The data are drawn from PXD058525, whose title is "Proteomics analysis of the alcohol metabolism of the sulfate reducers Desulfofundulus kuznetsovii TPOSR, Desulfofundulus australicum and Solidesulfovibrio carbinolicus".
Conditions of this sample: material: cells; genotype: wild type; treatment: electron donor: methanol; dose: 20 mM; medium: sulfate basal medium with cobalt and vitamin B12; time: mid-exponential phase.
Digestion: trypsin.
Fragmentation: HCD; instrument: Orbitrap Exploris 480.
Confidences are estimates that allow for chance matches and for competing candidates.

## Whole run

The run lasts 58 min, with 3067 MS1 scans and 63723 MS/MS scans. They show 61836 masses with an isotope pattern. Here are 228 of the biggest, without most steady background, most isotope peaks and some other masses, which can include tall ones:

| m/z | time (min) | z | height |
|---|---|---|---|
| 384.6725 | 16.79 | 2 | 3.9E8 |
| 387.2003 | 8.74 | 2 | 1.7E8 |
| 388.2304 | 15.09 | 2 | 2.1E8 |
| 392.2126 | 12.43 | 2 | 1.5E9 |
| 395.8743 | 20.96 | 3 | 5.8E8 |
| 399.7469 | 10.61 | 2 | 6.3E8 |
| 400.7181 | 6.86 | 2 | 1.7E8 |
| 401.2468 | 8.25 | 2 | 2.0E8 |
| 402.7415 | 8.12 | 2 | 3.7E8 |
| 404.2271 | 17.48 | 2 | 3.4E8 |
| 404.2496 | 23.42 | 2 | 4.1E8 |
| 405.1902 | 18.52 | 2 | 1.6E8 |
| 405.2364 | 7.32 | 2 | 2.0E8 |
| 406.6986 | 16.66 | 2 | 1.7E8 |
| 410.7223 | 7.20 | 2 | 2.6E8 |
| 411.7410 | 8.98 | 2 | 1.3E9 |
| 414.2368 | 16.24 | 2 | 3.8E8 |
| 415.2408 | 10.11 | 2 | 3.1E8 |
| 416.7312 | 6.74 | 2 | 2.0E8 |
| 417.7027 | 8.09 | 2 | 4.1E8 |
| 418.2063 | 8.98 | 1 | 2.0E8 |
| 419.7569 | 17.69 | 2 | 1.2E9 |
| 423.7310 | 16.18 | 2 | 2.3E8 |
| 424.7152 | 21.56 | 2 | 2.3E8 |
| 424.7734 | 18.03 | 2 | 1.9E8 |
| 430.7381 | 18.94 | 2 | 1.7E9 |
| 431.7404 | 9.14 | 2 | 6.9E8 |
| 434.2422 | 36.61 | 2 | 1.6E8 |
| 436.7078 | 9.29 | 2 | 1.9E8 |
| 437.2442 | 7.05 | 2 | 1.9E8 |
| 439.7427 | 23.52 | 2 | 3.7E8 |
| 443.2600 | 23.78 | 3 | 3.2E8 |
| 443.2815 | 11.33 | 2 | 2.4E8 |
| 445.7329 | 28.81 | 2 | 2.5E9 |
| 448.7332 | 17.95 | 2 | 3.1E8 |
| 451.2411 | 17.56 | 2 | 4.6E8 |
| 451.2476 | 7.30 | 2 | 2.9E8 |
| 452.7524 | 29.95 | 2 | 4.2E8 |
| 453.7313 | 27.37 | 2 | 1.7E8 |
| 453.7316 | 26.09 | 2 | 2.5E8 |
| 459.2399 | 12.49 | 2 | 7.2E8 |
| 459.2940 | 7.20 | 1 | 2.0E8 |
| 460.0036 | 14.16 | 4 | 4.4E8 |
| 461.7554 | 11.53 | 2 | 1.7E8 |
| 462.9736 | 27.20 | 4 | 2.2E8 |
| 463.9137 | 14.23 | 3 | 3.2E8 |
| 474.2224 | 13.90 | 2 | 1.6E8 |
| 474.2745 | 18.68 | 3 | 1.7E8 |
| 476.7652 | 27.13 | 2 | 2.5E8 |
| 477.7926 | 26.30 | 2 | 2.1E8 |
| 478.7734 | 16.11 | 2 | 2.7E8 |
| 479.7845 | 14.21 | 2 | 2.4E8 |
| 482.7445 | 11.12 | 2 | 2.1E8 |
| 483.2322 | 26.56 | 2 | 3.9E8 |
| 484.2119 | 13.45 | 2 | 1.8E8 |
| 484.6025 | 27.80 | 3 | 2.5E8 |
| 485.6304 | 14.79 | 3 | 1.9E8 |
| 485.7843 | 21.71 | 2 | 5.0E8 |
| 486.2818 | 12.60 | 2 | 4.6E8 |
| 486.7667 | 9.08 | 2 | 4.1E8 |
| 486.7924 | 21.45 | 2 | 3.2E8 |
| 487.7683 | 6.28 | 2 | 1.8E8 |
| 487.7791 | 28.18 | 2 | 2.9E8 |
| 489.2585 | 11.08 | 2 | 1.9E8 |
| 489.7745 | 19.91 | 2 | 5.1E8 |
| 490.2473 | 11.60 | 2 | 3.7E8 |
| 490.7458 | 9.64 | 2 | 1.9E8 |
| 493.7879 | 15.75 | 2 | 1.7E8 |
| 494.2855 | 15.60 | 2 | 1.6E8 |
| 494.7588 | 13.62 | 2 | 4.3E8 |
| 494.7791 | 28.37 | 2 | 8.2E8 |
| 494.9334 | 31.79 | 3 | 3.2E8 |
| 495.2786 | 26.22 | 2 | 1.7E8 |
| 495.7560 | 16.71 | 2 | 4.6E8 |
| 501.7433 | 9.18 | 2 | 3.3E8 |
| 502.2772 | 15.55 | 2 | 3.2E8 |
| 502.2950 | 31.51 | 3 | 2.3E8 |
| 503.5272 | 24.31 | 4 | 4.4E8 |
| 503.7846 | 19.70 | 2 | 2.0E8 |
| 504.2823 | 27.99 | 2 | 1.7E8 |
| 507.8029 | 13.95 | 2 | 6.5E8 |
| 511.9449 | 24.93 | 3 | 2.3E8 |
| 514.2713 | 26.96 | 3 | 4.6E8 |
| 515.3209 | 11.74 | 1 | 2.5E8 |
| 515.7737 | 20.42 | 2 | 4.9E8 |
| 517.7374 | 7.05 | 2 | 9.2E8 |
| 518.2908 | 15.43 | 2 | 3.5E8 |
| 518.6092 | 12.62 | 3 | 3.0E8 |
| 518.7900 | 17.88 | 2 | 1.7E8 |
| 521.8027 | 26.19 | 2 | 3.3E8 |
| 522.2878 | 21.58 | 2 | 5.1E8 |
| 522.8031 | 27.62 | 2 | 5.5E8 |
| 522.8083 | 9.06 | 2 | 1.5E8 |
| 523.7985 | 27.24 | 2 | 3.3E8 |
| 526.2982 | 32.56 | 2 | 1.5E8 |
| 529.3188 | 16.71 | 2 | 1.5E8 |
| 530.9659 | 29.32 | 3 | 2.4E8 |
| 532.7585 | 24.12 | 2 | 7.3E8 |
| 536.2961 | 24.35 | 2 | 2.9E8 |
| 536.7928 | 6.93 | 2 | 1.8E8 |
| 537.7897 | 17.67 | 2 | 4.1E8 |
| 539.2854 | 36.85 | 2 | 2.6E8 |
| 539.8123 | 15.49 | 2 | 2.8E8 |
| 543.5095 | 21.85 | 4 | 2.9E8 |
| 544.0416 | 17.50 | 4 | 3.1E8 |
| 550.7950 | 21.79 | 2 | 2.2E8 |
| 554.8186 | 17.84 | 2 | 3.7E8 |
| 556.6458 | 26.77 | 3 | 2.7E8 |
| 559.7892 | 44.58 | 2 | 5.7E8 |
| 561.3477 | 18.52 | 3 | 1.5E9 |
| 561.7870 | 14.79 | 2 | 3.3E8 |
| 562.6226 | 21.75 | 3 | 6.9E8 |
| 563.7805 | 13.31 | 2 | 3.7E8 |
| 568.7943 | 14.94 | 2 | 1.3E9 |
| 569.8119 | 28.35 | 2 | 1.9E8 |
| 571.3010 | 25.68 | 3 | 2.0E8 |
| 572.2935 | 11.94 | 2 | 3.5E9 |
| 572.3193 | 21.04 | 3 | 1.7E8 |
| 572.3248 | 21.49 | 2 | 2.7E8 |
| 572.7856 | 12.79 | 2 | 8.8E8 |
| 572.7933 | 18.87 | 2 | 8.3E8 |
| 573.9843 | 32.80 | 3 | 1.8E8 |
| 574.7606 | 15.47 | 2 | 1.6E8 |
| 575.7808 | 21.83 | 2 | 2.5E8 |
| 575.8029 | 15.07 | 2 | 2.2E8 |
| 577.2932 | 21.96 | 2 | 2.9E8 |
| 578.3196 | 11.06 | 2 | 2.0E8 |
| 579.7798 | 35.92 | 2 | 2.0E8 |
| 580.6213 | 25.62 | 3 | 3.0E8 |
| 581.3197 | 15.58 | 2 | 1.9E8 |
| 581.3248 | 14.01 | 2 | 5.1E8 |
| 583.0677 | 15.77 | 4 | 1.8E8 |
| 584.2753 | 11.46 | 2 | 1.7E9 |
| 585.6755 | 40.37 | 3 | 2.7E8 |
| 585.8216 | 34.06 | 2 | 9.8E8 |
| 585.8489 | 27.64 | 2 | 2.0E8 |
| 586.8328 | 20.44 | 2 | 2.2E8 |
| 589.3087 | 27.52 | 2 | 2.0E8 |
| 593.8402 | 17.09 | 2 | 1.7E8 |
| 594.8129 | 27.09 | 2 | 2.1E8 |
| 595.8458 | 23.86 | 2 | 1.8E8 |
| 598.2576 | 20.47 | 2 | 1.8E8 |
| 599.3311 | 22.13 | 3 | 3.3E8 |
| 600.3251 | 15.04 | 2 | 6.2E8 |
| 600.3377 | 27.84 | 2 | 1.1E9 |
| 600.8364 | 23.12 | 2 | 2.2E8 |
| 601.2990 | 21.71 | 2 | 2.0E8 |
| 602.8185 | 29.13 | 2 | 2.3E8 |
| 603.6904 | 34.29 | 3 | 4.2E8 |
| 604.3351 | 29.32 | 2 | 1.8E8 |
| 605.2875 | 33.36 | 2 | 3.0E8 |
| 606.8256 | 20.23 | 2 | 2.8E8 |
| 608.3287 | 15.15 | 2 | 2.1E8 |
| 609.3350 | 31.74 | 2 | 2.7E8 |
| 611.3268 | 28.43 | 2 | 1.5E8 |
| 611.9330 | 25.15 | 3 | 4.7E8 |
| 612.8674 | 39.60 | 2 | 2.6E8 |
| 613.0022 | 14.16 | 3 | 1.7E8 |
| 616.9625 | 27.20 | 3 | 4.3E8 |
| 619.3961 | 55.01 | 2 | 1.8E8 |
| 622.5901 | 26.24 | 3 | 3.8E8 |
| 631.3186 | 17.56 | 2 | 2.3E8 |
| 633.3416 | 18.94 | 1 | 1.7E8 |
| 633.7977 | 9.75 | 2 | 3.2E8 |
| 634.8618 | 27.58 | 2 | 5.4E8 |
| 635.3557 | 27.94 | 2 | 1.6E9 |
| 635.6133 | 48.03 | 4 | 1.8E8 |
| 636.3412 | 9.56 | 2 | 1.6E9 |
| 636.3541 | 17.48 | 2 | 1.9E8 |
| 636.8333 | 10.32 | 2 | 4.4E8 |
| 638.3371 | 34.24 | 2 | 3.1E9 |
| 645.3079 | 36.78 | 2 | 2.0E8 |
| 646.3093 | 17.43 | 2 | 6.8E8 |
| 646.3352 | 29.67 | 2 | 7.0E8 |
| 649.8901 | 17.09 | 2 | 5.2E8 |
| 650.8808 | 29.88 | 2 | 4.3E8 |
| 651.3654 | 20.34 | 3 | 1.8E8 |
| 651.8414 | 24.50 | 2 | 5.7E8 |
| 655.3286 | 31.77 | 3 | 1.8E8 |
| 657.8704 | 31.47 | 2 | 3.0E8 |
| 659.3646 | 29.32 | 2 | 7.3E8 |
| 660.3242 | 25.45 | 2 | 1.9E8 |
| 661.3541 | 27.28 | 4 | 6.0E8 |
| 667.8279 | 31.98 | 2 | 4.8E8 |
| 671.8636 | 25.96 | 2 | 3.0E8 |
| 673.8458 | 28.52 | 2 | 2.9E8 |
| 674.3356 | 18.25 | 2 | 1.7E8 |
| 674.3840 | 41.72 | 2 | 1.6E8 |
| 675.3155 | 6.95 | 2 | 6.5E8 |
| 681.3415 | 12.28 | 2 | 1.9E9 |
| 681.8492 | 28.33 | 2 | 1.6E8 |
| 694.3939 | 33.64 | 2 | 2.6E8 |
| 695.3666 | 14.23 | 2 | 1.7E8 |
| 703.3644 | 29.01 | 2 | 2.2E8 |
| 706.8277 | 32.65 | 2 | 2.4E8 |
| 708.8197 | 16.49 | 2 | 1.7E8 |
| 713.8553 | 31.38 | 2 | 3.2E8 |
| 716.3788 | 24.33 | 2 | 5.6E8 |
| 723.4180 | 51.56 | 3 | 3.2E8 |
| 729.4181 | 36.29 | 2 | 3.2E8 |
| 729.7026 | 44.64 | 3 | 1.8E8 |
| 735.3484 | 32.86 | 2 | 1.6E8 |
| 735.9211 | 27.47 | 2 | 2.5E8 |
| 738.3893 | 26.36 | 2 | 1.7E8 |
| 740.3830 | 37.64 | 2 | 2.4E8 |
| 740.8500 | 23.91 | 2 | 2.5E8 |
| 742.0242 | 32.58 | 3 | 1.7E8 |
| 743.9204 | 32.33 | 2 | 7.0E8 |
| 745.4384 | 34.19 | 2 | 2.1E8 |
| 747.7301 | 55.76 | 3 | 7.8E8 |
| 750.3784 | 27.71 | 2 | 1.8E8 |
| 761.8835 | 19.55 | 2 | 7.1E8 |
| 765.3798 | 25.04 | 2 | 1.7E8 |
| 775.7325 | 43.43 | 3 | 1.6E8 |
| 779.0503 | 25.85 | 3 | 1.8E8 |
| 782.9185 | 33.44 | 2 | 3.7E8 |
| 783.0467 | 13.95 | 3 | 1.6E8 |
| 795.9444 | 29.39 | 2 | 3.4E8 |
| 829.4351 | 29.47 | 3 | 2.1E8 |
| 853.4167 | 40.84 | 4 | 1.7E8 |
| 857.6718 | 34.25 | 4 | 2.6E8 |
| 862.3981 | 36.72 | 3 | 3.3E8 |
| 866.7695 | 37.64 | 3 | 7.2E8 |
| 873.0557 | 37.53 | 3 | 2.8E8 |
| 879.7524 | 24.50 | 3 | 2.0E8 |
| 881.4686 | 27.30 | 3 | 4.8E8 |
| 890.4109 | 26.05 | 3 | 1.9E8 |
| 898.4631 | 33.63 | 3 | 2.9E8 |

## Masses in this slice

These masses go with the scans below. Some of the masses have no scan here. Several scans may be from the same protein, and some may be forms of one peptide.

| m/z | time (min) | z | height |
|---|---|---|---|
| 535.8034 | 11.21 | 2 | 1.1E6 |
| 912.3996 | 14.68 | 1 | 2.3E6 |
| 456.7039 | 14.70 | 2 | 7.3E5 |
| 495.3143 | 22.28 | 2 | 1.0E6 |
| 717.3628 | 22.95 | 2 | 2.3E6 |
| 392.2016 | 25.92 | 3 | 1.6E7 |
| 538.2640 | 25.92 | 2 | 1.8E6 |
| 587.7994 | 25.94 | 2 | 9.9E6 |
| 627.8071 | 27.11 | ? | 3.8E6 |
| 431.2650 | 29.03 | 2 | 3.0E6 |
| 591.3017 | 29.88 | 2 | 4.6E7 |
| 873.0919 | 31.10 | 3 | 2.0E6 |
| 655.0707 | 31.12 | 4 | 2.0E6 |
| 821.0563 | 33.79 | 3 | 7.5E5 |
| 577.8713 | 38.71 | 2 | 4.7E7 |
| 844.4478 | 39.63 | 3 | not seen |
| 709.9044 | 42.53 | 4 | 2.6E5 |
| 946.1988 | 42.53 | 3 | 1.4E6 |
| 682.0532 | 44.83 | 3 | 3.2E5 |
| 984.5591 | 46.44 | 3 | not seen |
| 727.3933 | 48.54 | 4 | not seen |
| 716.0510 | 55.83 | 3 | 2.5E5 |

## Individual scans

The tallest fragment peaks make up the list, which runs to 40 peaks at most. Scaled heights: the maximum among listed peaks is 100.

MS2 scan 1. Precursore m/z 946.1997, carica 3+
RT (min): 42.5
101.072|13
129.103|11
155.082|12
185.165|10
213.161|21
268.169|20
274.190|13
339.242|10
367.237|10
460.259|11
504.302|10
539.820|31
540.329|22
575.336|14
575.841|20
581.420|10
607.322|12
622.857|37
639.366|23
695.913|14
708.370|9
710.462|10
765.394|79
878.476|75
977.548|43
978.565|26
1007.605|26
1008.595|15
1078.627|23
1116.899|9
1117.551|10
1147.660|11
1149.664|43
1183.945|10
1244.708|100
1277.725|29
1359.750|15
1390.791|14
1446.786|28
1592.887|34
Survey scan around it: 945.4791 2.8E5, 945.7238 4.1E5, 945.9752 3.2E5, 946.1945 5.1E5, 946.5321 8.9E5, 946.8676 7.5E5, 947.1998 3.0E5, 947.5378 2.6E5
Best hit: VLVLREPAEAAQLSDPGLVLGTFGEVR [99%]
Ions assigned:
  1244.708 y12
  765.394 y7
  878.476 y8
  1149.664 b11
  977.548 y9
  622.857 y12++
  1592.887 b15
  539.820 b10++
  1277.725 b12
  1446.786 y14
  1007.605 b9
  1078.627 b10
  639.366 b12++
  213.161 b2
  268.169 internal PGL
  1359.750 y13
  1390.791 b13
  695.913 b13++
  575.336 b11++
  274.190 y2
  101.072 imm Q
  607.322 y5
  155.082 internal PG
  1147.660 y11
  460.259 y4
  581.420 b5
  710.462 b6
  367.237 internal PGLV
  185.165 a2
  504.302 b9++
  708.370 y6

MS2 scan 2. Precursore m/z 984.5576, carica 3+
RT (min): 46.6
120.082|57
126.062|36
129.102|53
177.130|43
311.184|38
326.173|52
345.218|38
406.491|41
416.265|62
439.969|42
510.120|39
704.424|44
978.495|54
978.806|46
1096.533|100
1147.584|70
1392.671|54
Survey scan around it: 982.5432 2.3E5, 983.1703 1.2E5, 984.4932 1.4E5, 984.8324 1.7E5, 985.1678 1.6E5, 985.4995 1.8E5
Best hit: not identified

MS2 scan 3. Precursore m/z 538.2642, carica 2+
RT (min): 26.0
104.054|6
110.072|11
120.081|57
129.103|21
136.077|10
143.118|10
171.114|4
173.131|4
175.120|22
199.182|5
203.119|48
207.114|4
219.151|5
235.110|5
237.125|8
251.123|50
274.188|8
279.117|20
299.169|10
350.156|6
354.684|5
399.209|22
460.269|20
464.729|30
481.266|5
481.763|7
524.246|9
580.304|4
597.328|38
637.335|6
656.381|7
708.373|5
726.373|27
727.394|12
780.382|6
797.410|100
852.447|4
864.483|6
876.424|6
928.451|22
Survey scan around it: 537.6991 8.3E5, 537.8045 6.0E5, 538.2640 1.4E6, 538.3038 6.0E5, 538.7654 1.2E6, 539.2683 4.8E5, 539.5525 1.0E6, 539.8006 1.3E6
Best hit: FMAEHWVR [99%]
Ions assigned:
  797.410 y6
  120.081 imm F
  251.123 a2
  597.328 y4
  464.729 y7++
  726.373 y5
  399.209 y6++
  175.120 y1
  928.451 y7
  460.269 y3
  279.117 b2
  110.072 imm H
  299.169 y4++
  274.188 y2
  350.156 b3
  780.382 y6-NH3
  104.054 imm M
  354.684 y5-H2O++
  580.304 y4-NH3

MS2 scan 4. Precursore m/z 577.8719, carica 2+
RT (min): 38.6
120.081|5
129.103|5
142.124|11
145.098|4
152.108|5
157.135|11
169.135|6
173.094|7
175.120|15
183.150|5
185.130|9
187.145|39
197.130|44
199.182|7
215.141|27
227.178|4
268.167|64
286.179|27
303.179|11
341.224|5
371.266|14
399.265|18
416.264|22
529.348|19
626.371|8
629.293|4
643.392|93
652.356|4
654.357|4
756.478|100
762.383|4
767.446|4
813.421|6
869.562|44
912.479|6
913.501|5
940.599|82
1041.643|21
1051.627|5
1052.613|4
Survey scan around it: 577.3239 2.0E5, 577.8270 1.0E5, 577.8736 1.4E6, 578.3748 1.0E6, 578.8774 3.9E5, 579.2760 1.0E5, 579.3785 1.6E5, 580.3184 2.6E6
Best hit: LTALINLLQR [99%]
Ions assigned:
  756.478 y6
  643.392 y5
  940.599 y8
  268.167 b3-H2O
  869.562 y7
  197.130 b2-H2O
  187.145 a2
  215.141 b2
  286.179 b3
  416.264 y3
  1041.643 y9
  529.348 y4
  399.265 b4
  175.120 y1
  371.266 a4
  157.135 internal AL-CO
  303.179 y2
  185.130 internal AL
  626.371 y5-NH3
  173.094 internal TA
  199.182 internal LI-CO
  145.098 internal TA-CO
  227.178 internal LI

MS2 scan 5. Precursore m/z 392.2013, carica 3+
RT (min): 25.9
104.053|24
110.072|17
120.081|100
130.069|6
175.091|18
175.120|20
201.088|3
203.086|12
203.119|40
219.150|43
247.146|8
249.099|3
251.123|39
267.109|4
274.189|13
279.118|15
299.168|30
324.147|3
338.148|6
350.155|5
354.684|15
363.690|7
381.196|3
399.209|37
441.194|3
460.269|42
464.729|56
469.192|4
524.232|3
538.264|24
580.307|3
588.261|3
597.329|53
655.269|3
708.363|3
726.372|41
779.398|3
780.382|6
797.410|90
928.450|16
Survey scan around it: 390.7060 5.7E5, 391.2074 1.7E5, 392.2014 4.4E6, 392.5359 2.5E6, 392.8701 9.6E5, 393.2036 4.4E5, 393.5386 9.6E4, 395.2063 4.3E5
Compared with scan 3, this peptide measures about 99.07 Da heavier. The two peak together, so the shorter may have broken off the longer in the ion source. The peaks in common include that scan's y3, y4, y4++, y5, y6, y6++, y7 and y7++.
Best hit: VFMAEHWVR [99%]
Ions assigned:
  120.081 imm F
  797.410 y6
  464.729 y7++
  597.329 y4
  219.150 a2
  460.269 y3
  726.372 y5
  251.123 internal FM-CO
  399.209 y6++
  299.168 y4++
  104.053 imm M
  538.264 y8++
  175.120 y1
  175.091 internal MA-CO
  110.072 imm H
  928.450 y7
  279.118 internal FM
  354.684 y5-H2O++
  274.189 y2
  203.086 internal MA
  247.146 b2
  363.690 y5++
  338.148 internal AEH
  780.382 y6-NH3
  350.155 internal FMA
  267.109 internal EH
  469.192 internal MAEH
  580.307 y4-NH3
  524.232 internal AEHW
  708.363 y5-H2O
  249.099 internal EH-H2O
  324.147 internal HW
  201.088 internal AE
  779.398 y6-H2O

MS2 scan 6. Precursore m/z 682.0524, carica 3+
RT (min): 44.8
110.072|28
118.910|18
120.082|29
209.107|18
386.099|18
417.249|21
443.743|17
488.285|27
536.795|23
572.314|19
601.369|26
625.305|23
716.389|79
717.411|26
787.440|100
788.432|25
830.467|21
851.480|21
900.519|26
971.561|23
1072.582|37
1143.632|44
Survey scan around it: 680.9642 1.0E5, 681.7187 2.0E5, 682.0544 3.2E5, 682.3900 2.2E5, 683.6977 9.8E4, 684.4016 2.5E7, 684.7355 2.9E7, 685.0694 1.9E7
Best hit: APGLPHIESVAALADLALER with an M+1 precursor [90%]
Ions assigned:
  787.440 y7
  716.389 y6
  1143.632 b12
  1072.582 b11
  110.072 imm H
  488.285 y4
  601.369 y5
  900.519 y8
  971.561 y9
  536.795 b11++
  417.249 y3
  572.314 b12++

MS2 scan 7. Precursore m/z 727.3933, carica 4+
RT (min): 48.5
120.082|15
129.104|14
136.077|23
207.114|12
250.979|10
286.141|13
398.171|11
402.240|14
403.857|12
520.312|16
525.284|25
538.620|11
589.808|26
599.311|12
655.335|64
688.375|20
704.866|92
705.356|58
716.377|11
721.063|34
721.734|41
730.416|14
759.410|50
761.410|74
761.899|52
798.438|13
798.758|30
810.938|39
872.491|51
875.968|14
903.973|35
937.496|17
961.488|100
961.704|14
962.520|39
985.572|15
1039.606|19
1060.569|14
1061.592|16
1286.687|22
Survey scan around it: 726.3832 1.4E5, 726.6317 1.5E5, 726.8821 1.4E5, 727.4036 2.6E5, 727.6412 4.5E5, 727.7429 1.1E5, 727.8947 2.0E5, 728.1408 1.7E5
Best hit: KLSDMLALLDGEVLVMEGGREHAVAPR [90%]
Ions assigned:
  961.488 y18++
  704.866 y13++
  761.410 y14++
  655.335 y12++
  872.491 b8
  759.410 b7
  810.938 y15++
  903.973 y17++
  798.758 b22+++
  589.808 y11++
  525.284 y10++
  1286.687 b12
  688.375 b6
  985.572 b9
  286.141 internal LDG

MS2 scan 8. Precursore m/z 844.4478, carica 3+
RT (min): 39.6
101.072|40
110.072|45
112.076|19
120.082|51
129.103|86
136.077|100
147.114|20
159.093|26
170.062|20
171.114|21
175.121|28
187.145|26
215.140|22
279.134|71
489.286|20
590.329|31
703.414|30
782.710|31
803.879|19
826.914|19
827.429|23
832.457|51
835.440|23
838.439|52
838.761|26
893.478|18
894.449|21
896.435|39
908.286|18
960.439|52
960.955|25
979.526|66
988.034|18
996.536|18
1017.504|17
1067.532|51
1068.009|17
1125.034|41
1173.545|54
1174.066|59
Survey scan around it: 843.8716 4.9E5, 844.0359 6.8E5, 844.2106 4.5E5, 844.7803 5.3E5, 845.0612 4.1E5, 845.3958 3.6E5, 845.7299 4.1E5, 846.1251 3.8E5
Best hit: QQAAASPDKLLSDNLFELTSVQR [90%]
Ions assigned:
  979.526 y8
  838.439 parent-H2O+++
  120.082 imm F
  832.457 y7
  101.072 a1
  590.329 y5
  703.414 y6
  175.121 y1
  489.286 y4
  988.034 y17++

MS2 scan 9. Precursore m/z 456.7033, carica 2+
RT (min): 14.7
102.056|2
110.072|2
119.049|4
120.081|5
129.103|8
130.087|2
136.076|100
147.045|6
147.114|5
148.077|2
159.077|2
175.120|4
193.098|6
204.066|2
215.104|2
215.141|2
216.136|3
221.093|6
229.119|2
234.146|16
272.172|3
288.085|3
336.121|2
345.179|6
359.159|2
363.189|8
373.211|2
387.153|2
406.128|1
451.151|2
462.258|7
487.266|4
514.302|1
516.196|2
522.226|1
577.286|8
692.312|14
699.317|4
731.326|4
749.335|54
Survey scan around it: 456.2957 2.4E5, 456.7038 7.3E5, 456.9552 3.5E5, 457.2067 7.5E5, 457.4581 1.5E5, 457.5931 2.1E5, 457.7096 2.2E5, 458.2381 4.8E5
Best hit: YGDIDDSK [95%]
Ions assigned:
  136.076 imm Y
  749.335 y7
  234.146 y2
  692.312 y6
  129.103 y1-H2O
  577.286 y5
  193.098 a2
  221.093 b2
  147.114 y1
  731.326 y7-H2O
  216.136 y2-H2O
  130.087 y1-NH3
  336.121 b3
  229.119 internal DI

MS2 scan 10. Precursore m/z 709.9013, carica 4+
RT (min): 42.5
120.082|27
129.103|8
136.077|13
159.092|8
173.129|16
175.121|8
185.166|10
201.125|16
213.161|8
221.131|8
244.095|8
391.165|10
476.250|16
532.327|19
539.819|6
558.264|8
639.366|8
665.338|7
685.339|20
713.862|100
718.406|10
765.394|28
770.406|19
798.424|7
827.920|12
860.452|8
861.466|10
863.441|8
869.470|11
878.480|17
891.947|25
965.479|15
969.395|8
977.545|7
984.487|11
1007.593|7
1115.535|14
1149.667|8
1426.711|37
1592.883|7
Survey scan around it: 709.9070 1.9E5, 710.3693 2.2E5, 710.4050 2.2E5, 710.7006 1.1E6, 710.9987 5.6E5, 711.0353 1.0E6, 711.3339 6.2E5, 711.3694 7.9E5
The same neutral mass as scan 1, at another charge and at about the same time. Shared peaks include scan 1's b9, b10++, b11, b12++, b15, y7, y8 and y9.
Best hit: VLVLREPAEAAQLSDPGLVLGTFGEVR [90%]
Ions assigned:
  765.394 y7
  120.082 imm F
  878.480 y8
  185.166 a2
  175.121 y1
  639.366 b12++
  213.161 b2
  1149.667 b11
  1592.883 b15
  1007.593 b9
  977.545 y9
  539.819 b10++
Likely co-fragmented peptide: VTFGADIPTLMDALGHSTQR/3 at m/z 710.70, with b2 201.125, b5 476.250, y6 685.339, y7 798.424, y9 984.487, y10 1115.535, y13 1426.711

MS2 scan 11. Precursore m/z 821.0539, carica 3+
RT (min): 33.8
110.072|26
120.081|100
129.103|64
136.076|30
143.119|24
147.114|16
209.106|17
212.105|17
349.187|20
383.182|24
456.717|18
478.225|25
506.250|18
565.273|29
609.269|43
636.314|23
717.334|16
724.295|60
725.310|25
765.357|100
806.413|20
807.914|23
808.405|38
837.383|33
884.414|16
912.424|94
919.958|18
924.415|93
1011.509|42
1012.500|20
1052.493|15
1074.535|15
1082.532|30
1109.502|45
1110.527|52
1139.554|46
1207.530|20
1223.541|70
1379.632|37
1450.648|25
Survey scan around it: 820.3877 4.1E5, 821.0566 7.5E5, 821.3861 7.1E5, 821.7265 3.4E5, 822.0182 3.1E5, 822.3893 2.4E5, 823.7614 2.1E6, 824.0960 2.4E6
Best hit: AHDAGLAEFVAGVNGQSIDMESSR [99%]
Ions assigned:
  120.081 imm F
  765.357 b8
  912.424 b9
  924.415 y8
  1223.541 y11
  724.295 y6
  1139.554 b12
  1109.502 y10
  609.269 y5
  1379.632 y13
  837.383 y7
  1082.532 b11
  565.273 b6
  110.072 imm H
  478.225 y4
  383.182 b8++
  636.314 b7
  349.187 y3
  506.250 b10++
  456.717 b9++
  209.106 b2

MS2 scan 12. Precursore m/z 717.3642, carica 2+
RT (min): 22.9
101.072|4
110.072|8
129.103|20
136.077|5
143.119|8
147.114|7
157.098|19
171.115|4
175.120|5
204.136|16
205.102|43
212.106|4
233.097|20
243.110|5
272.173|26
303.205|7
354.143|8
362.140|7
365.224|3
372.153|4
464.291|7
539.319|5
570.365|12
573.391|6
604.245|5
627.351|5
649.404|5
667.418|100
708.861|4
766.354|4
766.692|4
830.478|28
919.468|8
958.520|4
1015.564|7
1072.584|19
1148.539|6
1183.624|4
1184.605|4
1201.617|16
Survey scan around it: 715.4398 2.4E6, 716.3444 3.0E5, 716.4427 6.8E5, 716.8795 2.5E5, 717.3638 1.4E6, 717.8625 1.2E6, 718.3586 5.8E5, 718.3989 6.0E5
Best hit: TMEGGQYPPGLVGK [99%]
Ions assigned:
  667.418 y7
  205.102 a2
  830.478 y8
  129.103 y1-H2O
  233.097 b2
  157.098 internal VG
  1072.584 y11
  204.136 y2
  570.365 y6
  143.119 internal GL-CO
  1015.564 y10
  464.291 internal PPGLV
  303.205 y3
  147.114 y1
  362.140 b3
  604.245 b6
  243.110 internal GGQ
  136.077 imm Y
  372.153 internal EGGQ
  101.072 imm Q
  171.115 internal GL
  1184.605 y12-NH3
  1183.624 y12-H2O

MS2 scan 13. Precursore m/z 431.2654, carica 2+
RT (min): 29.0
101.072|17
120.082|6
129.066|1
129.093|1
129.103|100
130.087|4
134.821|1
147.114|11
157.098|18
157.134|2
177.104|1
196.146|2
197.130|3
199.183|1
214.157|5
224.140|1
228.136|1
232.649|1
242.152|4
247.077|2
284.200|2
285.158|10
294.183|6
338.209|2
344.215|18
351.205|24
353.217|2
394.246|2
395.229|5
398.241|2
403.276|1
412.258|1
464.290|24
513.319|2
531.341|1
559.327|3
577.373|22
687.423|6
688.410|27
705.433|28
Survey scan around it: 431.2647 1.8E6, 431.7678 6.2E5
Best hit: GVQILGFK [99%]
Ions assigned:
  129.103 a2
  705.433 y6
  688.410 y6-NH3
  351.205 y3
  464.290 y4
  577.373 y5
  157.098 b2
  101.072 imm Q
  147.114 y1
  285.158 b3
  120.082 imm F
  294.183 y2
  214.157 internal QI-CO
  242.152 internal QI
  130.087 y1-NH3
  353.217 y6++
  398.241 b4
  284.200 internal ILG
  412.258 internal QILG
  228.136 internal VQ
  232.649 y4++

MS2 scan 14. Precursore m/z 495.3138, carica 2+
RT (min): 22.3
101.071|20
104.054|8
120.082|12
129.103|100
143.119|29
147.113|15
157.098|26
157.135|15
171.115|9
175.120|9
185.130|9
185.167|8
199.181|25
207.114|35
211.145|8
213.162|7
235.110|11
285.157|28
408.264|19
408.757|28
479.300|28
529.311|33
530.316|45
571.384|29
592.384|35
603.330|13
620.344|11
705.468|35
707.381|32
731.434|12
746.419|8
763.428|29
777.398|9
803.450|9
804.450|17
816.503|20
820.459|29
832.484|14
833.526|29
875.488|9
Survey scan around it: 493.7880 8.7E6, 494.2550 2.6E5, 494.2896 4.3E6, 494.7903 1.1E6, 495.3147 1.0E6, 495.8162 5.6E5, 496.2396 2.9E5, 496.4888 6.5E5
Compared with scan 13, this peptide measures about 128.10 Da heavier. Recurring here: scan 13's b2, b3 and y1. Shifted by that mass: scan 13's y3 to 479.300 (y4 here), y4 to 592.384 (y5 here), y5 to 705.468 (y6 here), y6 to 833.526 (y7 here).
Best hit: GVQILGFKK [99%]
Ions assigned:
  129.103 a2
  592.384 y5
  705.468 y6
  833.526 y7
  143.119 internal LG-CO
  285.157 b3
  408.757 y7-NH3++
  479.300 y4
  157.098 b2
  816.503 y7-NH3
  101.071 imm Q
  147.113 y1
  120.082 imm F
  171.115 internal LG

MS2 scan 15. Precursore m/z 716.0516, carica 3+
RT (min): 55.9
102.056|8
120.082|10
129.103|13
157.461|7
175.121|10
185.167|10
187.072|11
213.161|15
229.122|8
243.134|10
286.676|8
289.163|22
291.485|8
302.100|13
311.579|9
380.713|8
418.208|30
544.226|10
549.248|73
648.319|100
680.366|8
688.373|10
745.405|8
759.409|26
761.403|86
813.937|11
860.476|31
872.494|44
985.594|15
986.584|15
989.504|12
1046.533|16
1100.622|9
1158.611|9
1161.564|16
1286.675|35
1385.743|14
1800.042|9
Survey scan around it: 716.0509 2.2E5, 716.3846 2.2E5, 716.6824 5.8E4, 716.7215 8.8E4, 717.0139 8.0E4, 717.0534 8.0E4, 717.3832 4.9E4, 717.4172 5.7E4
Compared with scan 7, the neutral mass is about 760.41 Da lighter. The peaks in common include scan 7's b6, b7, b8, b9 and b12.
Best hit: KLSDMLALLDGEVLVMEGGR [99%]
Ions assigned:
  648.319 y6
  761.403 y7
  549.248 y5
  872.494 b8
  1286.675 b12
  860.476 y8
  418.208 y4
  759.409 b7
  289.163 y3
  1046.533 y10
  1161.564 y11
  213.161 internal VL
  985.594 b9
  1385.743 b13
  302.100 internal DGE
  989.504 y9
  187.072 internal GE
  175.121 y1
  185.167 internal VL-CO
  688.373 b6
  1100.622 b10
  229.122 internal LD
  102.056 imm E

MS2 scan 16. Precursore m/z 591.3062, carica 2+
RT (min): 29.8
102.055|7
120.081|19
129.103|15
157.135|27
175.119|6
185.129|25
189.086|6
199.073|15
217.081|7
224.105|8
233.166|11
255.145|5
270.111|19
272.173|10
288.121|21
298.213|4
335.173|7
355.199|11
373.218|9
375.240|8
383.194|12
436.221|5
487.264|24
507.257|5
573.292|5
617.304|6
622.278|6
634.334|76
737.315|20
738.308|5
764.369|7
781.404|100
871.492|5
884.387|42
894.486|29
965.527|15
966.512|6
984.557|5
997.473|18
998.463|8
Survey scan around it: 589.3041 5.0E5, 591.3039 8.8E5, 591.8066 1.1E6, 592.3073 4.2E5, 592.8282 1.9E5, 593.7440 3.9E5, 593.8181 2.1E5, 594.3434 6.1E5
Best hit: ESALFFNTPR [99%]
Ions assigned:
  781.404 y6
  634.334 y5
  894.486 y7
  157.135 internal AL-CO
  185.129 internal AL
  487.264 y4
  288.121 b3
  270.111 b3-H2O
  120.081 imm F
  199.073 b2-H2O
  965.527 y8
  383.194 b4-H2O
  272.173 y2
  373.218 y3
  764.369 y6-NH3
  217.081 b2
  102.055 a1
  189.086 a2
  617.304 y5-NH3
  175.119 y1
  255.145 y2-NH3

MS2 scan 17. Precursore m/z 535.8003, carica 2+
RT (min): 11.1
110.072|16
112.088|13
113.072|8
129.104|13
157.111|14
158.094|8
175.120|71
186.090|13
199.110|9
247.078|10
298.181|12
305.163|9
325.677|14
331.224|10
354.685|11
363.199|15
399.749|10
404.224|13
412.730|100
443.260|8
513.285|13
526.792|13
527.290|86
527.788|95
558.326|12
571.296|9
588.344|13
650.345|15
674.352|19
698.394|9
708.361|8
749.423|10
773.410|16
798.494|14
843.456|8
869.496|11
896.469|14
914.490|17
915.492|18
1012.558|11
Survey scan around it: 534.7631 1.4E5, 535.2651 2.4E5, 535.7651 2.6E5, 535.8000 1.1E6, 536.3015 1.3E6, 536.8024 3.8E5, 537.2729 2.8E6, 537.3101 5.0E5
Best hit: RAVGEHVFR [98%]
Ions assigned:
  527.788 parent-NH3++ isotope
  527.290 parent-NH3++
  175.120 y1
  915.492 y8 isotope
  914.490 y8
  110.072 imm H
  650.345 b6
  896.469 b8
  325.677 b6++
  157.111 y1-H2O
  404.224 y3-NH3
  526.792 parent-H2O++
  513.285 b5
  112.088 imm R-NH3
  558.326 y4
  749.423 b7
  305.163 y2-NH3
  843.456 y7
  158.094 y1-NH3

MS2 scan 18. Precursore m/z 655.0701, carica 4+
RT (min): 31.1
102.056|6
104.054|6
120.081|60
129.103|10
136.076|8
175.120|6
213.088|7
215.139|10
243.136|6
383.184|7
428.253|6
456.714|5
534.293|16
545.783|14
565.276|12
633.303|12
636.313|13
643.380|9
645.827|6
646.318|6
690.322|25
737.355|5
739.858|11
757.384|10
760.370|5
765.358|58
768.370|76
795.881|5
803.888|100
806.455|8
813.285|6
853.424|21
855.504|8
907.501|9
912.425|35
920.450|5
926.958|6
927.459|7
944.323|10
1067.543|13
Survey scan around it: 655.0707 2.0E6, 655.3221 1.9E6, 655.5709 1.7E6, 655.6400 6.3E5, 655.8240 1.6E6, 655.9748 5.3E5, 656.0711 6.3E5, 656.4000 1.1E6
Against scan 11, this peptide measures about 156.11 Da heavier. Shared peaks include that scan's b6, b7, b8, b8++, b9 and b9++.
Best hit: AHDAGLAEFVAGVNGQSIDMESSRR [90%]
Ions assigned:
  803.888 y15++
  768.370 y14++
  120.081 imm F
  765.358 b8
  912.425 b9
  690.322 y12++
  853.424 y16++
  636.313 b7
  565.276 b6
  633.303 y11++
  739.858 y13++
  927.459 b19++ isotope
  383.184 b8++
  104.054 imm M
  102.056 imm E
  926.958 b19++
  175.120 y1
  760.370 b16-H2O++
  456.714 b9++

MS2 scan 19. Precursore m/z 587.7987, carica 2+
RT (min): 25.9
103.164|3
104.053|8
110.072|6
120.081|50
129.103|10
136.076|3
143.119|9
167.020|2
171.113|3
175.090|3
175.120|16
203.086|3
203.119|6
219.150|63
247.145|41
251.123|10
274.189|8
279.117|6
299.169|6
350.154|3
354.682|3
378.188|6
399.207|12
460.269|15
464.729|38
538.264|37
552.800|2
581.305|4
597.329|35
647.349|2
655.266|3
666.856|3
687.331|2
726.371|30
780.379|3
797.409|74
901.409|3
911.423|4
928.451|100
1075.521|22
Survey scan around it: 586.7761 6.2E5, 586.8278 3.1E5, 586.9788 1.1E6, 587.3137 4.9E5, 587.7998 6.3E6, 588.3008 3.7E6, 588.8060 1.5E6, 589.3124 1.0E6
The same neutral mass as scan 5, at another charge and at about the same time. Recurring here: that scan's y4, y4++, y5, y6, y6++, y7, y7++ and y8++.
Best hit: VFMAEHWVR [99%]
Ions assigned:
  928.451 y7
  797.409 y6
  219.150 a2
  120.081 imm F
  247.145 b2
  464.729 y7++
  538.264 y8++
  597.329 y4
  726.371 y5
  1075.521 y8
  175.120 y1
  460.269 y3
  399.207 y6++
  251.123 internal FM-CO
  104.053 imm M
  274.189 y2
  378.188 b3
  279.117 internal FM
  110.072 imm H
  299.169 y4++
  911.423 y7-NH3
  780.379 y6-NH3
  203.086 internal MA
  901.409 b7
  354.682 y5-H2O++
  175.090 internal MA-CO
  350.154 internal FMA

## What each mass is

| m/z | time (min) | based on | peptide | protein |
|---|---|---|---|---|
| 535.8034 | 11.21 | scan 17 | RAVGEHVFR | Uncharacterized protein (A0A4P6HPN7) |
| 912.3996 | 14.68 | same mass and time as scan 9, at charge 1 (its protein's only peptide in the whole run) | YGDIDDSK | Uncharacterized conserved protein YutE, UPF0331/DUF86 family (A0A1M4SC03) (rests on one peptide) |
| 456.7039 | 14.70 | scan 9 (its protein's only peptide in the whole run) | YGDIDDSK | Uncharacterized conserved protein YutE, UPF0331/DUF86 family (A0A1M4SC03) (rests on one peptide) |
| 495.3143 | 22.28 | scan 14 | GVQILGFKK | Molybdopterin-guanine dinucleotide biosynthesis protein MobB (A0A4P6HQI0) |
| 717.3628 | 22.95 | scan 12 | TMEGGQYPPGLVGK | Uncharacterized protein (A0A4P6HPN7) |
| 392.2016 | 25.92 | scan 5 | VFMAEHWVR | Uncharacterized protein (A0A4P6HPN7) |
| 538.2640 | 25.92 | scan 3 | FMAEHWVR | Uncharacterized protein (A0A4P6HPN7) |
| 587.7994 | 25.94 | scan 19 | VFMAEHWVR | Uncharacterized protein (A0A4P6HPN7) |
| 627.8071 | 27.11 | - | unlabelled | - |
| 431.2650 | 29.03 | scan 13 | GVQILGFK | Molybdopterin-guanine dinucleotide biosynthesis protein MobB (A0A4P6HQI0) |
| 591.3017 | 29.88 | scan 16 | ESALFFNTPR | Molybdopterin-guanine dinucleotide biosynthesis protein MobB (A0A4P6HQI0) |
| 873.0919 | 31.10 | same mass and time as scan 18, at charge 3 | AHDAGLAEFVAGVNGQSIDMESSRR | Uncharacterized protein (A0A4P6HPN7) |
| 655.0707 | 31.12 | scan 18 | AHDAGLAEFVAGVNGQSIDMESSRR | Uncharacterized protein (A0A4P6HPN7) |
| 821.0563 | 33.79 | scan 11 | AHDAGLAEFVAGVNGQSIDMESSR | Uncharacterized protein (A0A4P6HPN7) |
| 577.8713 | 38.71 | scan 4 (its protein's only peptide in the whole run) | LTALINLLQR | Acetolactate synthase small subunit (A0A4P6HQU6) (rests on one peptide) |
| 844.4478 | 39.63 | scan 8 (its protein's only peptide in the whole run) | QQAAASPDKLLSDNLFELTSVQR | NlpC/P60 family protein (A0A4P6HJD1) (rests on one peptide) |
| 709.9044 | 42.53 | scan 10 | VLVLREPAEAAQLSDPGLVLGTFGEVR | Molybdopterin-guanine dinucleotide biosynthesis protein MobB (A0A4P6HQI0) |
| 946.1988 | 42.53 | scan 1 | VLVLREPAEAAQLSDPGLVLGTFGEVR | Molybdopterin-guanine dinucleotide biosynthesis protein MobB (A0A4P6HQI0) |
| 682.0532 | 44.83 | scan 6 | APGLPHIESVAALADLALER with an M+1 precursor | Molybdopterin-guanine dinucleotide biosynthesis protein MobB (A0A4P6HQI0) |
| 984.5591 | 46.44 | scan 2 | unlabelled | - |
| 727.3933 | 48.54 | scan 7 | KLSDMLALLDGEVLVMEGGREHAVAPR | Molybdopterin-guanine dinucleotide biosynthesis protein MobB (A0A4P6HQI0) |
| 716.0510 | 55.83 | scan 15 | KLSDMLALLDGEVLVMEGGR | Molybdopterin-guanine dinucleotide biosynthesis protein MobB (A0A4P6HQI0) |

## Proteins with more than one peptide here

- Scans 1, 6, 7, 10, 13, 14, 15 and 16: 7 peptides of Molybdopterin-guanine dinucleotide biosynthesis protein MobB (C3Y92_14780, A0A4P6HQI0, Solidesulfovibrio carbinolicus). These scans cover residues 3-11 and 67-150 of its 234 residues.
- Scans 3, 5, 11, 12, 17, 18 and 19: 6 peptides of Uncharacterized protein (C3Y92_19315, A0A4P6HPN7, Solidesulfovibrio carbinolicus). These scans cover residues 14-22 and 47-93 of its 163 residues.